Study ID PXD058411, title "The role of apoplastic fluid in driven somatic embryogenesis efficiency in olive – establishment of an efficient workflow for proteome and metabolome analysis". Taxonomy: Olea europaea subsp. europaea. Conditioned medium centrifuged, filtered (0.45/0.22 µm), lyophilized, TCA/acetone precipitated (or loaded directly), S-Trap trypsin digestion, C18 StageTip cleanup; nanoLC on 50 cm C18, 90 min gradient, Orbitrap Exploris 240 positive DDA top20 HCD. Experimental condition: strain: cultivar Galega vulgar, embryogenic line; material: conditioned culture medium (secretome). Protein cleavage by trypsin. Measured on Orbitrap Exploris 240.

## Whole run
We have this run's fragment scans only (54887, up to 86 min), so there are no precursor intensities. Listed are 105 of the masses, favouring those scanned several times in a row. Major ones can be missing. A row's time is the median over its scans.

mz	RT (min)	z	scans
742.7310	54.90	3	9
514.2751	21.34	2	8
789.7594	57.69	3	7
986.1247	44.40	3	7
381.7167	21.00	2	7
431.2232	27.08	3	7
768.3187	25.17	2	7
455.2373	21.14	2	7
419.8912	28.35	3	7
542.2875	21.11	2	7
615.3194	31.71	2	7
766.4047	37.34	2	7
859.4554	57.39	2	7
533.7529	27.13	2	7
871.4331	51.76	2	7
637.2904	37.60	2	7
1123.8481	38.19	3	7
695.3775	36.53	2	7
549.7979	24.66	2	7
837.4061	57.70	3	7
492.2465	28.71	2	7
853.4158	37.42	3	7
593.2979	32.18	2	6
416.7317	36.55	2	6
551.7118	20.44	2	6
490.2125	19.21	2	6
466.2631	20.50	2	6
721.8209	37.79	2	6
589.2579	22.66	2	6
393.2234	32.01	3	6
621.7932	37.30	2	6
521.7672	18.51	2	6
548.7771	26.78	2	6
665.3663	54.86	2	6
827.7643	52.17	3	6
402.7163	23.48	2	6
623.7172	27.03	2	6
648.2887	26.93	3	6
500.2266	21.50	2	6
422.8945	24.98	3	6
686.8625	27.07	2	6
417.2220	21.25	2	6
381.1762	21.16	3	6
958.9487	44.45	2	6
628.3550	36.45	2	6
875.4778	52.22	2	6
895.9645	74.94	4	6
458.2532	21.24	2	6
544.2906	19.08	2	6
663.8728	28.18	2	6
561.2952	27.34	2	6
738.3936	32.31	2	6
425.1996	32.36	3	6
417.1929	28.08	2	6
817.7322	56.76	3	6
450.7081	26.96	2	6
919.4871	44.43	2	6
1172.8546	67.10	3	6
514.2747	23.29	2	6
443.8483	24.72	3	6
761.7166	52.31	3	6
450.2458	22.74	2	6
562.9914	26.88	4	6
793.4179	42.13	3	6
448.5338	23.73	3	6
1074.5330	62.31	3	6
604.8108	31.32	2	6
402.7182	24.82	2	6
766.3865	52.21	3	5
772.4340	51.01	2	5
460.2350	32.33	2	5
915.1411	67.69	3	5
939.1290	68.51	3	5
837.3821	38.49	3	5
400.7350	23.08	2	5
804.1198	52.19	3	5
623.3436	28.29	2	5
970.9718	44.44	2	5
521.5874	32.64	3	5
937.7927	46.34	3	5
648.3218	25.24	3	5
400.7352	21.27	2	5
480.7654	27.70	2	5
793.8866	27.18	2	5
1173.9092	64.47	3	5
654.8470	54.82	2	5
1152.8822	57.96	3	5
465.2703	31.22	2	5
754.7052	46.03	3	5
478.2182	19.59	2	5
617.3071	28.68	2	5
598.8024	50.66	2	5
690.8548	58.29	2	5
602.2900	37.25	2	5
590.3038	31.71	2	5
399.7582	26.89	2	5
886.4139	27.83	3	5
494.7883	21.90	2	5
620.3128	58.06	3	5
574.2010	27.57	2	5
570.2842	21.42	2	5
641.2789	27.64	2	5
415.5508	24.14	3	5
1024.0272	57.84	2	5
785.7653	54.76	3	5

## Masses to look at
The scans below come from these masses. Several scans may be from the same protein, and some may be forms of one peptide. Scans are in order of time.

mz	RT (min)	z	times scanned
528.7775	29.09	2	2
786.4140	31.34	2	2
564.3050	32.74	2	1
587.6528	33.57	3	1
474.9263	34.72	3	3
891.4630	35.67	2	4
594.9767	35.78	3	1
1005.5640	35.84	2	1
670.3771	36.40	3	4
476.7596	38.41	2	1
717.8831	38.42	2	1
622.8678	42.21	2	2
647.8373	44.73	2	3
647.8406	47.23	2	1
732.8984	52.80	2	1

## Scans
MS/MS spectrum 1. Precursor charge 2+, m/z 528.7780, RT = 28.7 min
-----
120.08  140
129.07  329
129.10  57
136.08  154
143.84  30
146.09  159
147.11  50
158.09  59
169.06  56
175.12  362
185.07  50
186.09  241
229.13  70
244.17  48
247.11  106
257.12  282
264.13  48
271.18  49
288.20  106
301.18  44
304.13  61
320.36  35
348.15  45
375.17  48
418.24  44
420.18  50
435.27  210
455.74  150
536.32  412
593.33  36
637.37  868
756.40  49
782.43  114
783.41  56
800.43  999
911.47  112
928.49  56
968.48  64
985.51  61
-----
Interpretation: AGQYTTFIR 99%
Source protein: FAS1 domain-containing protein (OLEA9_A028761, A0A8S0RQB3)
Peak annotations: 800.43 y6, 637.37 y5, 536.32 y4, 175.12 y1, 129.07 b2, 257.12 b3, 186.09 int. GQ, 435.27 y3, 136.08 imm Y, 455.74 y7-H2O 2+, 120.08 imm F, 782.43 y6-H2O, 911.47 y7-NH3, 288.20 y2, 229.13 a3, 968.48 y8-NH3, 985.51 y8, 158.09 y1-NH3, 928.49 y7, 420.18 b4, 271.18 y2-NH3, 418.24 y3-NH3

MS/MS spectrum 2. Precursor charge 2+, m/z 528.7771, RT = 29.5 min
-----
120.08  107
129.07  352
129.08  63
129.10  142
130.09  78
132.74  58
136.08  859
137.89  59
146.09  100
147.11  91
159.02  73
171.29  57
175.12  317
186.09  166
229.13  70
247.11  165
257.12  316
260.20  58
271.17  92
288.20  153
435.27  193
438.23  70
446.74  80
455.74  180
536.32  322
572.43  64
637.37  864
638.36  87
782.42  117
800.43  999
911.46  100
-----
The same precursor as scan 1. Recurring here: that scan's b2, b3, y1, y2, y3, y4, y5 and y6.
Interpretation: AGQYTTFIR 99%
Source protein: FAS1 domain-containing protein (OLEA9_A028761, A0A8S0RQB3)
Peak annotations: 800.43 y6, 637.37 y5, 136.08 imm Y, 129.07 b2, 536.32 y4, 175.12 y1, 257.12 b3, 435.27 y3, 455.74 y7-H2O 2+, 186.09 int. GQ, 288.20 y2, 782.42 y6-H2O, 120.08 imm F, 911.46 y7-NH3, 271.17 y2-NH3, 229.13 a3

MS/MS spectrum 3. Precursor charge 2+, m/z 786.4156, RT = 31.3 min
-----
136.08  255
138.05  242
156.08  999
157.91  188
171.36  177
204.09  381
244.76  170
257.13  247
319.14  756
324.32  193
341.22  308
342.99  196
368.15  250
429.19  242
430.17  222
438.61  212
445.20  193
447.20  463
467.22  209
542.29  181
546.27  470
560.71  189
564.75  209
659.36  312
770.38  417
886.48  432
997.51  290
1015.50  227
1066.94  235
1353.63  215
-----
Interpretation: LSTQQQVQLVQYH 99%
Source protein: FAS1 domain-containing protein (OLEA9_A028761, A0A8S0RQB3)
Peak annotations: 156.08 y1, 319.14 y2, 546.27 y4, 447.20 y3, 886.48 y7, 770.38 y6-NH3, 341.22 int. VQL, 997.51 y8-NH3, 136.08 imm Y, 257.13 int. QQ, 429.19 y3-H2O, 430.17 y3-NH3, 445.20 int. STQQ

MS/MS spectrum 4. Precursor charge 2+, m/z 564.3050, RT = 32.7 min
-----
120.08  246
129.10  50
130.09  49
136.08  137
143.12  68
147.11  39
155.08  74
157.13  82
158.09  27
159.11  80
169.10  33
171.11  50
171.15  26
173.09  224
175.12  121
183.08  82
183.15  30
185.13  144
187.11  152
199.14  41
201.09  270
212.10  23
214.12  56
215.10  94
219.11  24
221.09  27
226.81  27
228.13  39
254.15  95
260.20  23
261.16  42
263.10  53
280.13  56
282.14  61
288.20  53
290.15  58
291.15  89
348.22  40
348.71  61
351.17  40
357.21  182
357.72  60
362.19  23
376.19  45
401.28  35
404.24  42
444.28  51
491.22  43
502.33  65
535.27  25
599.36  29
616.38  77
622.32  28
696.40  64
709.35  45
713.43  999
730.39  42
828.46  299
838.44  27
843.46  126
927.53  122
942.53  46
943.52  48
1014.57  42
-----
Interpretation: EAVDPNTLLR 99%
Source protein: glucan endo-1,3-beta-D-glucosidase (OLEA9_A080461, A0A8S0V383)
Peak annotations: 713.43 y6, 828.46 y7, 201.09 b2, 173.09 a2, 187.11 int. VD-CO, 927.53 y8, 175.12 y1, 215.10 int. VD, 183.08 b2-H2O, 616.38 y5, 143.12 int. AV-CO, 502.33 y4, 696.40 y6-NH3, 348.71 y6-NH3 2+, 282.14 b3-H2O, 288.20 y2, 171.11 int. AV, 348.22 y6-H2O 2+, 401.28 y3, 599.36 y5-NH3, 158.09 y1-NH3, 212.10 int. PN

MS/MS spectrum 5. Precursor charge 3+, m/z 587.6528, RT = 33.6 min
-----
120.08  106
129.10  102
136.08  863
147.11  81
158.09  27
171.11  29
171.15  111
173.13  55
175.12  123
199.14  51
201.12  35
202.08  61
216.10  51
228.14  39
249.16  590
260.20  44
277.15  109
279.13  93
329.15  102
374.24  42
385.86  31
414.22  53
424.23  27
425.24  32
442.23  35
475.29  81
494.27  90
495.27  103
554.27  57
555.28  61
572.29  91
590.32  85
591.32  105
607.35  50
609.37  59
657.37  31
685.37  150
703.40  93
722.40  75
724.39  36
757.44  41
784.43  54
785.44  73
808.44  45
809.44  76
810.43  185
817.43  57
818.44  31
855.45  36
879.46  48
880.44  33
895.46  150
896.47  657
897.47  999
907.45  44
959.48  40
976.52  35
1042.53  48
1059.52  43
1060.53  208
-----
Interpretation: YIHSALVASNLDSQIK at M+2 95%
Source protein: glucan endo-1,3-beta-D-glucosidase (OLEA9_A080461, A0A8S0V383)
Peak annotations: 136.08 imm Y, 249.16 a2, 685.37 b6, 277.15 b2, 591.32 y5 M+1, 129.10 y1-H2O, 703.40 y6, 572.29 b5, 590.32 y5, 475.29 y4, 147.11 y1, 555.28 b5-H2O M+1, 554.27 b5-H2O, 817.43 y7, 784.43 b7, 414.22 b3, 260.20 y2, 657.37 a6

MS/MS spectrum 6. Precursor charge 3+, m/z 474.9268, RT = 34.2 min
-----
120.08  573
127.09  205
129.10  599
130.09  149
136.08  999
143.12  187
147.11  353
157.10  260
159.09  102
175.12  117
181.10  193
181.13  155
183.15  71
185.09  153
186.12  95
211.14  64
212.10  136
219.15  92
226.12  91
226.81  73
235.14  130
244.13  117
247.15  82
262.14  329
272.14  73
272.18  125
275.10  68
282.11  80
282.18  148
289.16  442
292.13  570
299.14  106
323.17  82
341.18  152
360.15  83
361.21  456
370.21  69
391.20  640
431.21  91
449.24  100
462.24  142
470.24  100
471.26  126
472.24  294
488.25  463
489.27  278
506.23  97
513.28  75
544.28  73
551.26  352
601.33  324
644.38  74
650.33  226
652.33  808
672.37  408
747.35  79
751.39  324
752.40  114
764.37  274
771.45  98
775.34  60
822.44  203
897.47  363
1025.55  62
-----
Interpretation: KDFPLAVYQVDK 99%
Source protein: FAS1 domain-containing protein (OLEA9_A028761, A0A8S0RQB3)
Peak annotations: 136.08 imm Y, 652.33 y5, 391.20 b3, 129.10 y1-H2O, 120.08 imm F, 292.13 int. YQ, 488.25 b4, 361.21 y3, 672.37 b6, 147.11 y1, 262.14 y2, 601.33 b5, 751.39 y6, 472.24 y4-NH3, 489.27 y4, 822.44 y7, 130.09 y1-NH3, 282.18 int. PLA, 462.24 int. AVYQ, 471.26 y4-H2O, 244.13 b2, 470.24 b4-H2O, 771.45 b7, 226.12 b2-H2O, 360.15 int. DFP, 183.15 int. PL-CO, 211.14 int. PL

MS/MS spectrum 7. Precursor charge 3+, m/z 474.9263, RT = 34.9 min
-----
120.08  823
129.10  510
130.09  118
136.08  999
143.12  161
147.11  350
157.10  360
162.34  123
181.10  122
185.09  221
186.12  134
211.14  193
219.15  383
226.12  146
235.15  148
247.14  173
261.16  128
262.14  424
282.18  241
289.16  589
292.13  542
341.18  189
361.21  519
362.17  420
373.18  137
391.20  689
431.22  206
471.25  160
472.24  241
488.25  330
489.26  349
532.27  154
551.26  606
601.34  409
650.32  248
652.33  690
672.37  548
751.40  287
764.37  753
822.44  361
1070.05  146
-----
Same precursor as scan 6. The peaks in common include scan 6's b6, y1, y2, y3, y4, y5, y6 and y7.
Interpretation: KDFPLAVYQVDK 99%
Source protein: FAS1 domain-containing protein (OLEA9_A028761, A0A8S0RQB3)
Peak annotations: 136.08 imm Y, 120.08 imm F, 652.33 y5, 391.20 b3, 672.37 b6, 292.13 int. YQ, 361.21 y3, 129.10 y1-H2O, 262.14 y2, 601.34 b5, 822.44 y7, 147.11 y1, 489.26 y4, 488.25 b4, 751.40 y6, 282.18 int. PLA, 472.24 y4-NH3, 211.14 int. PL, 471.25 y4-H2O, 226.12 b2-H2O, 373.18 b3-H2O, 130.09 y1-NH3

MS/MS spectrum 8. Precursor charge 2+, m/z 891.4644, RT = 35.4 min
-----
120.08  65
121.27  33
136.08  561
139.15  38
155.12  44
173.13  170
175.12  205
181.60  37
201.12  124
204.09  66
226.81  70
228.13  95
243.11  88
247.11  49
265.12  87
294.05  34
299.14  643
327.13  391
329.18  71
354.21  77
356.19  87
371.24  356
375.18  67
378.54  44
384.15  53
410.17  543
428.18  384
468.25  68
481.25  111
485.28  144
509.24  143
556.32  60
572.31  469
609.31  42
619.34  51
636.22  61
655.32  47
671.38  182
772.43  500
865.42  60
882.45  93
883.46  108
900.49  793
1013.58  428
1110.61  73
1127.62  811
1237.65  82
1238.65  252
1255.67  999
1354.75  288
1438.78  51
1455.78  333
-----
Interpretation: YYTVQNLQTVSNPVR 99%
Source protein: FAS1 domain-containing protein (OLEA9_A028761, A0A8S0RQB3)
Peak annotations: 1255.67 y11, 1127.62 y10, 900.49 y8, 299.14 a2, 136.08 imm Y, 410.17 b3-H2O, 772.43 y7, 572.31 y5, 1013.58 y9, 327.13 b2, 428.18 b3, 371.24 y3, 1455.78 y13, 1354.75 y12, 1238.65 y11-NH3, 175.12 y1, 671.38 y6, 173.13 int. TV-CO, 485.28 y4, 509.24 b4-H2O, 201.12 int. TV, 883.46 y8-NH3, 228.13 int. VQ, 243.11 int. QN, 356.19 int. QNL, 265.12 int. YT, 1237.65 y11-H2O, 354.21 y3-NH3, 329.18 int. TVQ, 468.25 y4-NH3, 865.42 b7-NH3, 1438.78 y13-NH3, 619.34 y11-H2O 2+, 247.11 int. YT-H2O, 655.32 b5

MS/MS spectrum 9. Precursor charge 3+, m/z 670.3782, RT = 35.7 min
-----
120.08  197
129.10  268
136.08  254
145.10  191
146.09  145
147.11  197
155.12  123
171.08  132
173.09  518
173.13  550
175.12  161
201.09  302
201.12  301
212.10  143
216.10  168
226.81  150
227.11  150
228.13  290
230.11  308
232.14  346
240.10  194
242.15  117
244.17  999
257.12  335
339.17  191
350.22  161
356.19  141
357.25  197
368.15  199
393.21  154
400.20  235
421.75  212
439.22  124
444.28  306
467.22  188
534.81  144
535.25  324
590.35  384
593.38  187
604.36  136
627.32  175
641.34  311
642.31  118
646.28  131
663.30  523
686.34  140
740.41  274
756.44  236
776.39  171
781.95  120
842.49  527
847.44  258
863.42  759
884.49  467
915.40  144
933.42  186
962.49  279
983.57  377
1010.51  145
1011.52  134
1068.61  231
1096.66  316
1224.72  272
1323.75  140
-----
Relative to scan 3, this peptide measures about 437.30 Da heavier. Moved by the same mass: that scan's y1 to 593.38 (y5 here), y2 to 756.44 (y6 here), y3 to 884.49 (y7 here), y4 to 983.57 (y8 here), y7 to 1323.75 (y11 here).
Interpretation: LSTQQQVQLVQYHVLPK 99%
Source protein: FAS1 domain-containing protein (OLEA9_A028761, A0A8S0RQB3)
Peak annotations: 244.17 y2, 173.13 a2, 884.49 y7, 983.57 y8, 1096.66 y9, 201.12 b2, 1224.72 y10, 129.10 y1-H2O, 136.08 imm Y, 756.44 y6, 400.20 int. YHV, 147.11 y1, 357.25 y3, 593.38 y5, 350.22 int. HVL, 356.19 int. QQV, 1323.75 y11, 686.34 b6

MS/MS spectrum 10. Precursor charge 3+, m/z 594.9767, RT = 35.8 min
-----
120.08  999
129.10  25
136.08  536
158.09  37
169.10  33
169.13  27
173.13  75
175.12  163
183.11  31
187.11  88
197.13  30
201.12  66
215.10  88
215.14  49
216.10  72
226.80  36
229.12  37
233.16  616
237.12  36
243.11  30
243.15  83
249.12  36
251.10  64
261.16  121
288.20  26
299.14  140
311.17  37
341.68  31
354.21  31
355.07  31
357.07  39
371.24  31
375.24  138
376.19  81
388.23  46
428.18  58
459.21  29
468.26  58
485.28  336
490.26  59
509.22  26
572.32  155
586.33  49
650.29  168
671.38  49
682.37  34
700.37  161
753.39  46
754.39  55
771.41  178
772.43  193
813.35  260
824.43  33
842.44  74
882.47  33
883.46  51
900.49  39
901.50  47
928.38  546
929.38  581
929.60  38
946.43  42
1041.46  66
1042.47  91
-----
Interpretation: YYTVQNLQTVSNPVR at M+1 70%; YYTVQN[+0.9840]LQTVSNPVR 20%; YYTVQ[+0.9840]NLQTVSNPVR 5%
The extra dalton could be deamidation or an isotope peak.
Source protein: FAS1 domain-containing protein (OLEA9_A028761, A0A8S0RQB3)
Peak annotations for the leading candidate: 136.08 imm Y, 485.28 y4, 772.43 y7, 175.12 y1, 572.32 y5, 299.14 a2, 243.15 y4 2+, 468.26 y4-NH3, 428.18 b3, 883.46 y8-NH3, 671.38 y6, 900.49 y8, 311.17 int. NPV, 158.09 y1-NH3, 354.21 y3-NH3, 371.24 y3

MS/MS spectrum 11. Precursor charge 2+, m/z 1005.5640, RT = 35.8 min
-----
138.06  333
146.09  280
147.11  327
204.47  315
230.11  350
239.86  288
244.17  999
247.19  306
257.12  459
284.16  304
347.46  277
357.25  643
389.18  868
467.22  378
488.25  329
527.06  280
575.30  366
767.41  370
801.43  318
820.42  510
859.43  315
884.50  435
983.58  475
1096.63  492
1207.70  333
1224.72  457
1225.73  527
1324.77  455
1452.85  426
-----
Interpretation: LSTQQQVQLVQYHVLPK at M+1 85%; other 15%
Source protein: FAS1 domain-containing protein (OLEA9_A028761, A0A8S0RQB3)
Peak annotations: 244.17 y2, 357.25 y3, 1225.73 y10 M+1, 1096.63 y9, 983.58 y8, 1224.72 y10, 884.50 y7, 767.41 b7-H2O, 1207.70 y10-NH3, 147.11 y1, 284.16 b3-H2O

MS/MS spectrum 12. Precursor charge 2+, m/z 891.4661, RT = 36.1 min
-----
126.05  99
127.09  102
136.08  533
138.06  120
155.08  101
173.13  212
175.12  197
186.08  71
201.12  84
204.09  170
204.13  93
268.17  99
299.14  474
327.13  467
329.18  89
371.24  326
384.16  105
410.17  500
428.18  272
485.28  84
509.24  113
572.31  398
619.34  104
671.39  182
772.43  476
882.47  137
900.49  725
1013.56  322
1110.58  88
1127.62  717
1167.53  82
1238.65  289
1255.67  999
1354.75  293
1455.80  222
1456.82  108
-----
The same precursor as scan 8. Recurring here: that scan's y6, y7, y8, y9, y10, y11, y12 and y13.
Interpretation: YYTVQNLQTVSNPVR 99%
Source protein: FAS1 domain-containing protein (OLEA9_A028761, A0A8S0RQB3)
Peak annotations: 1255.67 y11, 900.49 y8, 1127.62 y10, 136.08 imm Y, 410.17 b3-H2O, 772.43 y7, 299.14 a2, 327.13 b2, 572.31 y5, 371.24 y3, 1013.56 y9, 1354.75 y12, 1238.65 y11-NH3, 428.18 b3, 1455.80 y13, 173.13 int. TV-CO, 175.12 y1, 671.39 y6, 882.47 prec-H2O 2+, 509.24 b4-H2O, 619.34 y11-H2O 2+, 1110.58 y10-NH3, 201.12 int. TV, 485.28 y4

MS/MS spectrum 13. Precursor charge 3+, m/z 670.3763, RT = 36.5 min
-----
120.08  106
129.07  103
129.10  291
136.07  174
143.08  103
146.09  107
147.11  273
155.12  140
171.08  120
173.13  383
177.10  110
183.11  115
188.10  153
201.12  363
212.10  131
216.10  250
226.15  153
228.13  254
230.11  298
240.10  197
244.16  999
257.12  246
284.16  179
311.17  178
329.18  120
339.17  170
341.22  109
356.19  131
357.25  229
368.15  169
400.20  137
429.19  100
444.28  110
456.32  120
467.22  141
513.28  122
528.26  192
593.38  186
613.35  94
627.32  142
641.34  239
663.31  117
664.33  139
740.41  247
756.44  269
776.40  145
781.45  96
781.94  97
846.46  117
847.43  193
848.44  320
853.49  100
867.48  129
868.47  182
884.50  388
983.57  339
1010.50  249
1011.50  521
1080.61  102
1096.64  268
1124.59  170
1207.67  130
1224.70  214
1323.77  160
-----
Same precursor as scan 9. The peaks in common include scan 9's y3, y5, y6, y7, y8, y9, y10 and y11.
Interpretation: LSTQQQVQLVQYHVLPK 99%
Source protein: FAS1 domain-containing protein (OLEA9_A028761, A0A8S0RQB3)
Peak annotations: 244.16 y2, 884.50 y7, 173.13 a2, 201.12 b2, 983.57 y8, 129.10 y1-H2O, 147.11 y1, 756.44 y6, 1096.64 y9, 357.25 y3, 1224.70 y10, 528.26 int. VQYH, 593.38 y5, 284.16 b3-H2O, 136.07 imm Y, 1323.77 y11, 226.15 y2-H2O, 400.20 int. YHV, 356.19 int. QQV, 1207.67 y10-NH3, 867.48 y7-NH3, 513.28 int. YHVL, 456.32 y4, 183.11 b2-H2O, 341.22 int. VQL, 429.19 int. QYH, 781.94 y13-NH3 2+

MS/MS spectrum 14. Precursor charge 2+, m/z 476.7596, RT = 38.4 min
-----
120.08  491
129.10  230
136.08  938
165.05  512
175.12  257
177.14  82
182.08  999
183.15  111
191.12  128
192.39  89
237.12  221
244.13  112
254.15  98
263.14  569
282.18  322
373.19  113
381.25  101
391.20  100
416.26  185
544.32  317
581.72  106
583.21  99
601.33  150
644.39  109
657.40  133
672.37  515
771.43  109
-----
Relative to scan 7, this peptide measures about 470.25 Da lighter. Shared peaks include scan 7's b3, b5 and b6. Moved by the same mass: scan 7's y5 to 182.08 (y1 here).
Interpretation: KDFPLAVY 99%
Source protein: FAS1 domain-containing protein (OLEA9_A028761, A0A8S0RQB3)
Peak annotations: 182.08 y1, 136.08 imm Y, 263.14 y2-H2O, 672.37 b6, 120.08 imm F, 282.18 int. PLA, 601.33 b5, 373.19 b3-H2O, 244.13 b2, 771.43 b7, 381.25 int. PLAV, 391.20 b3

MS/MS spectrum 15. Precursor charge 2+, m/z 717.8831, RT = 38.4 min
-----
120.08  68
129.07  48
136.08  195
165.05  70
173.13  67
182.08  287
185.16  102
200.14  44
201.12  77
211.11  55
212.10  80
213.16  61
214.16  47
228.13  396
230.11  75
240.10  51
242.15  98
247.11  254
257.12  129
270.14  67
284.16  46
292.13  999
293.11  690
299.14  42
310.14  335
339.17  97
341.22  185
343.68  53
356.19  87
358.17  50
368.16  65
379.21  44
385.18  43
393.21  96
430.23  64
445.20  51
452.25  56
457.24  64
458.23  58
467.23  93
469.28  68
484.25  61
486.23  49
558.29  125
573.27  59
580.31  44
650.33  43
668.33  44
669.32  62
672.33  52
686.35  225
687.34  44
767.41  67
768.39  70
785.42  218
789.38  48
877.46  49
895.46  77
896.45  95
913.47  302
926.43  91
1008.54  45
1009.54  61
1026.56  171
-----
Relative to scan 9, this peptide measures about 574.36 Da lighter. The peaks in common include scan 9's b2 and b6. Shifted by that mass: that scan's y6 to 182.08 (y1 here), y7 to 310.14 (y2 here).
Interpretation: LSTQQQVQLVQY 99%
Source protein: FAS1 domain-containing protein (OLEA9_A028761, A0A8S0RQB3)
Peak annotations: 292.13 y2-H2O, 293.11 y2-NH3, 228.13 int. QV, 310.14 y2, 913.47 b8, 182.08 y1, 686.35 b6, 785.42 b7, 136.08 imm Y, 341.22 int. VQL, 1026.56 b9, 257.12 int. QQ, 558.29 b5, 185.16 int. LV-CO, 242.15 int. QL, 896.45 b8-NH3, 356.19 int. QQV, 212.10 int. TQ-H2O, 201.12 b2, 895.46 b8-H2O, 230.11 int. TQ, 768.39 b7-NH3, 469.28 int. QVQL, 767.41 b7-H2O, 173.13 a2, 430.23 b4, 669.32 b6-NH3, 484.25 int. QQQV, 1009.54 b9-NH3, 213.16 int. LV, 445.20 int. STQQ, 358.17 int. TQQ, 486.23 int. TQQQ, 214.16 int. QL-CO, 284.16 b3-H2O, 668.33 b6-H2O, 200.14 int. QV-CO, 385.18 int. QQQ

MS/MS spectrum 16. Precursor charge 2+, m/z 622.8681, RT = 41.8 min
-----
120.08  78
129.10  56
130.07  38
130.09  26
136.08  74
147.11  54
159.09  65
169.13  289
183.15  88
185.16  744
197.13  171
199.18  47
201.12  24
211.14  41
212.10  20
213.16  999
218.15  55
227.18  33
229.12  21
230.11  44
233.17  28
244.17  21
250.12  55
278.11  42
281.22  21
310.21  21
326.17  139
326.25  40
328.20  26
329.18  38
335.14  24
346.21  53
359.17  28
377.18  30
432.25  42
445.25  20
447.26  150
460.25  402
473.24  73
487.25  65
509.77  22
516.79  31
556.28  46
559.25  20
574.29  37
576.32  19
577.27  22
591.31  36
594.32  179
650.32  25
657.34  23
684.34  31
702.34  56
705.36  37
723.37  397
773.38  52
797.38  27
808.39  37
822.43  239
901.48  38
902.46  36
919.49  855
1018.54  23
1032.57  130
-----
Interpretation: VLLPVEFTQAK 99%
Source protein: FAS1 domain-containing protein (OLEA9_A028761, A0A8S0RQB3)
Peak annotations: 213.16 b2, 919.49 y8, 185.16 a2, 460.25 y8 2+, 723.37 y6, 169.13 int. PV-CO, 822.43 y7, 594.32 y5, 197.13 int. PV, 447.26 y4, 326.17 int. PVE, 1032.57 y9, 183.15 int. LP-CO, 120.08 imm F, 473.24 int. PVEF, 129.10 y1-H2O, 702.34 int. PVEFTQ, 218.15 y2, 147.11 y1, 346.21 y3, 199.18 int. LL-CO, 230.11 int. TQ, 211.14 int. LP, 326.25 b3, 901.48 y8-H2O, 329.18 y3-NH3, 574.29 int. PVEFT, 705.36 y6-H2O, 902.46 y8-NH3, 227.18 int. LL, 516.79 y9 2+, 377.18 int. FTQ, 359.17 int. FTQ-H2O, 328.20 y3-H2O, 130.09 y1-NH3, 201.12 y2-NH3, 310.21 int. LPV, 229.12 int. VE, 212.10 int. TQ-H2O, 576.32 y5-H2O

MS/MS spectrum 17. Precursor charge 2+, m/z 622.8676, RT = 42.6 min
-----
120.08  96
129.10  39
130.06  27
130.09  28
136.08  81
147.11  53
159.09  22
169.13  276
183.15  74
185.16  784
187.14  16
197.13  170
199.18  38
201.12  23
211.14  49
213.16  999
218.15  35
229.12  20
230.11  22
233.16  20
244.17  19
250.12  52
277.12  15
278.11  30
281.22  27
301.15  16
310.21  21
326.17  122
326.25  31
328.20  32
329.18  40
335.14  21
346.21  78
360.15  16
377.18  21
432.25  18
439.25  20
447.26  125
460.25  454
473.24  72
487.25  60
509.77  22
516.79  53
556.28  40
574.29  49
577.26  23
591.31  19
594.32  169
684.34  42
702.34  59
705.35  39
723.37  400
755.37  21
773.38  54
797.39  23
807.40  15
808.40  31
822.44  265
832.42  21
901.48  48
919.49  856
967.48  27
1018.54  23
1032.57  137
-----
Same precursor as scan 16. The peaks in common include that scan's y4, y5, y6, y7, y8, y8 2+, y9 and y9 2+.
Interpretation: VLLPVEFTQAK 99%
Source protein: FAS1 domain-containing protein (OLEA9_A028761, A0A8S0RQB3)
Peak annotations: 213.16 b2, 919.49 y8, 185.16 a2, 460.25 y8 2+, 723.37 y6, 169.13 int. PV-CO, 822.44 y7, 197.13 int. PV, 594.32 y5, 1032.57 y9, 447.26 y4, 326.17 int. PVE, 120.08 imm F, 346.21 y3, 183.15 int. LP-CO, 473.24 int. PVEF, 702.34 int. PVEFTQ, 516.79 y9 2+, 147.11 y1, 574.29 int. PVEFT, 211.14 int. LP, 901.48 y8-H2O, 329.18 y3-NH3, 705.35 y6-H2O, 129.10 y1-H2O, 218.15 y2, 328.20 y3-H2O, 326.25 b3, 130.09 y1-NH3, 201.12 y2-NH3, 230.11 int. TQ, 377.18 int. FTQ, 310.21 int. LPV, 439.25 int. LPVE, 229.12 int. VE, 301.15 int. TQA, 277.12 int. EF

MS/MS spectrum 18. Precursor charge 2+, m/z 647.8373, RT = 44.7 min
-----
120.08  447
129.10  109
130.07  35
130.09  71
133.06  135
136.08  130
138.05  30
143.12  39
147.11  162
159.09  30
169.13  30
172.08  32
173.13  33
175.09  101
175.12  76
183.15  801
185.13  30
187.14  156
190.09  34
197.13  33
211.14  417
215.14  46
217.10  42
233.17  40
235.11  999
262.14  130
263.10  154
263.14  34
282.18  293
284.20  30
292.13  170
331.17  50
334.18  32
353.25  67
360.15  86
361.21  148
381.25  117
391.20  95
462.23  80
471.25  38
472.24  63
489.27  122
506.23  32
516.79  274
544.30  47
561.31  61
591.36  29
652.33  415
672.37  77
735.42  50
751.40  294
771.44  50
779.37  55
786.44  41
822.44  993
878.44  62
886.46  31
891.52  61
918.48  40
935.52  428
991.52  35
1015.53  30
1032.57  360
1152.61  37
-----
Against scan 7, this peptide measures about 128.10 Da lighter. Recurring here: that scan's y1, y2, y3, y4, y5, y6 and y7. Moved by the same mass: that scan's b3 to 263.10 (b2 here), b4 to 360.15 (b3 here).
Interpretation: DFPLAVYQVDK 99%
Source protein: FAS1 domain-containing protein (OLEA9_A028761, A0A8S0RQB3)
Peak annotations: 235.11 a2, 822.44 y7, 183.15 int. PL-CO, 120.08 imm F, 935.52 y8, 211.14 int. PL, 652.33 y5, 1032.57 y9, 751.40 y6, 282.18 int. PLA, 516.79 y9 2+, 292.13 int. YQ, 147.11 y1, 263.10 b2, 361.21 y3, 262.14 y2, 136.08 imm Y, 489.27 y4, 381.25 int. PLAV, 129.10 y1-H2O, 391.20 int. VYQ, 360.15 b3, 462.23 int. AVYQ, 672.37 int. PLAVYQ, 130.09 y1-NH3, 472.24 y4-NH3, 471.25 y4-H2O, 263.14 int. VY, 506.23 int. YQVD, 334.18 int. AVY, 185.13 int. LA, 1015.53 b9-H2O, 284.20 int. LAV

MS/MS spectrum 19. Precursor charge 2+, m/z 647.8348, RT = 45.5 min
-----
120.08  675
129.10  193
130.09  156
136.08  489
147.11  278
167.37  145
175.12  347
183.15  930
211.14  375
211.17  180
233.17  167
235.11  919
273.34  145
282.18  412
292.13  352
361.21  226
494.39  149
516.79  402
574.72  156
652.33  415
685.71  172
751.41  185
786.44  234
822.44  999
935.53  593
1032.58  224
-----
Same precursor as scan 18. Shared peaks include that scan's y1, y3, y5, y6, y7, y8, y9 and y9 2+.
Interpretation: DFPLAVYQVDK 99%
Source protein: FAS1 domain-containing protein (OLEA9_A028761, A0A8S0RQB3)
Peak annotations: 822.44 y7, 183.15 int. PL-CO, 235.11 a2, 120.08 imm F, 935.53 y8, 136.08 imm Y, 652.33 y5, 282.18 int. PLA, 516.79 y9 2+, 211.14 int. PL, 292.13 int. YQ, 147.11 y1, 361.21 y3, 1032.58 y9, 129.10 y1-H2O, 751.41 y6, 130.09 y1-NH3

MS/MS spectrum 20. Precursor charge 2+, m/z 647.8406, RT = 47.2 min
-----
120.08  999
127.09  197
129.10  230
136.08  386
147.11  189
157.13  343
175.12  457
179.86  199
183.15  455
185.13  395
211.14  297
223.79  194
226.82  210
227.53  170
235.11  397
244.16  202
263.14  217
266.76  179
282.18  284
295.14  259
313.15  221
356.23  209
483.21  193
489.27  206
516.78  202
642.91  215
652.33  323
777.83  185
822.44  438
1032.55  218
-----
Same precursor as scan 18, but 2 min later. The peaks in common include scan 18's y1, y4, y5, y7, y9 and y9 2+.
Interpretation: DFPLAVYQVDK 80%; other 20%
Source protein: FAS1 domain-containing protein (OLEA9_A028761, A0A8S0RQB3), if the peptide is right
Peak annotations: 120.08 imm F, 822.44 y7, 235.11 a2, 136.08 imm Y, 652.33 y5, 282.18 int. PLA, 129.10 y1-H2O, 1032.55 y9, 489.27 y4, 516.78 y9 2+, 147.11 y1

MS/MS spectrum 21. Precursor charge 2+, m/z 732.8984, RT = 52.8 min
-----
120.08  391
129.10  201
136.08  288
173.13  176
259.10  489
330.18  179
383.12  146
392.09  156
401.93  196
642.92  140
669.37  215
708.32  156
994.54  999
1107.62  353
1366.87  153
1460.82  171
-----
Interpretation: SNGVIPLDYALFR 90%
Source protein: glucan endo-1,3-beta-D-glucosidase (OLEA9_A080461, A0A8S0V383)
Peak annotations: 994.54 y8, 259.10 b3, 120.08 imm F, 1107.62 y9, 136.08 imm Y, 669.37 y5

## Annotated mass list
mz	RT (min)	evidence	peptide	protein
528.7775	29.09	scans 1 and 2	AGQYTTFIR	FAS1 domain-containing protein (A0A8S0RQB3)
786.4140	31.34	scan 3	LSTQQQVQLVQYH	FAS1 domain-containing protein (A0A8S0RQB3)
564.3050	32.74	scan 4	EAVDPNTLLR	glucan endo-1,3-beta-D-glucosidase (A0A8S0V383)
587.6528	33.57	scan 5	YIHSALVASNLDSQIK at M+2	glucan endo-1,3-beta-D-glucosidase (A0A8S0V383)
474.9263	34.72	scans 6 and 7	KDFPLAVYQVDK	FAS1 domain-containing protein (A0A8S0RQB3)
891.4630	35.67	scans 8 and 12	YYTVQNLQTVSNPVR	FAS1 domain-containing protein (A0A8S0RQB3)
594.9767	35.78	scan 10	YYTVQNLQTVSNPVR at M+1 (uncertain)	FAS1 domain-containing protein (A0A8S0RQB3)
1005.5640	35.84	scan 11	LSTQQQVQLVQYHVLPK at M+1	FAS1 domain-containing protein (A0A8S0RQB3)
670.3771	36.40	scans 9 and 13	LSTQQQVQLVQYHVLPK	FAS1 domain-containing protein (A0A8S0RQB3)
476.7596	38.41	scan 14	KDFPLAVY	FAS1 domain-containing protein (A0A8S0RQB3)
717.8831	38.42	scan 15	LSTQQQVQLVQY	FAS1 domain-containing protein (A0A8S0RQB3)
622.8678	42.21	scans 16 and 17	VLLPVEFTQAK	FAS1 domain-containing protein (A0A8S0RQB3)
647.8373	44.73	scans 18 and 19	DFPLAVYQVDK	FAS1 domain-containing protein (A0A8S0RQB3)
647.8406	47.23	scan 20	DFPLAVYQVDK (uncertain)	FAS1 domain-containing protein (A0A8S0RQB3), if the peptide is right
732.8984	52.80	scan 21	SNGVIPLDYALFR	glucan endo-1,3-beta-D-glucosidase (A0A8S0V383)

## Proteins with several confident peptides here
- Scans 1, 2, 3, 6, 7, 8, 9, 10, 11, 12, 13, 14, 15, 16, 17, 18 and 19: 9 peptides of FAS1 domain-containing protein (OLEA9_A028761, A0A8S0RQB3). These scans cover residues 46-54, 97-128 and 167-189 of its 242 residues. Scan 20 may belong here too.
- Scans 4, 5 and 21: 3 peptides of glucan endo-1,3-beta-D-glucosidase (OLEA9_A080461, A0A8S0V383). These scans cover residues 134-149, 205-217 and 224-233 of its 498 residues.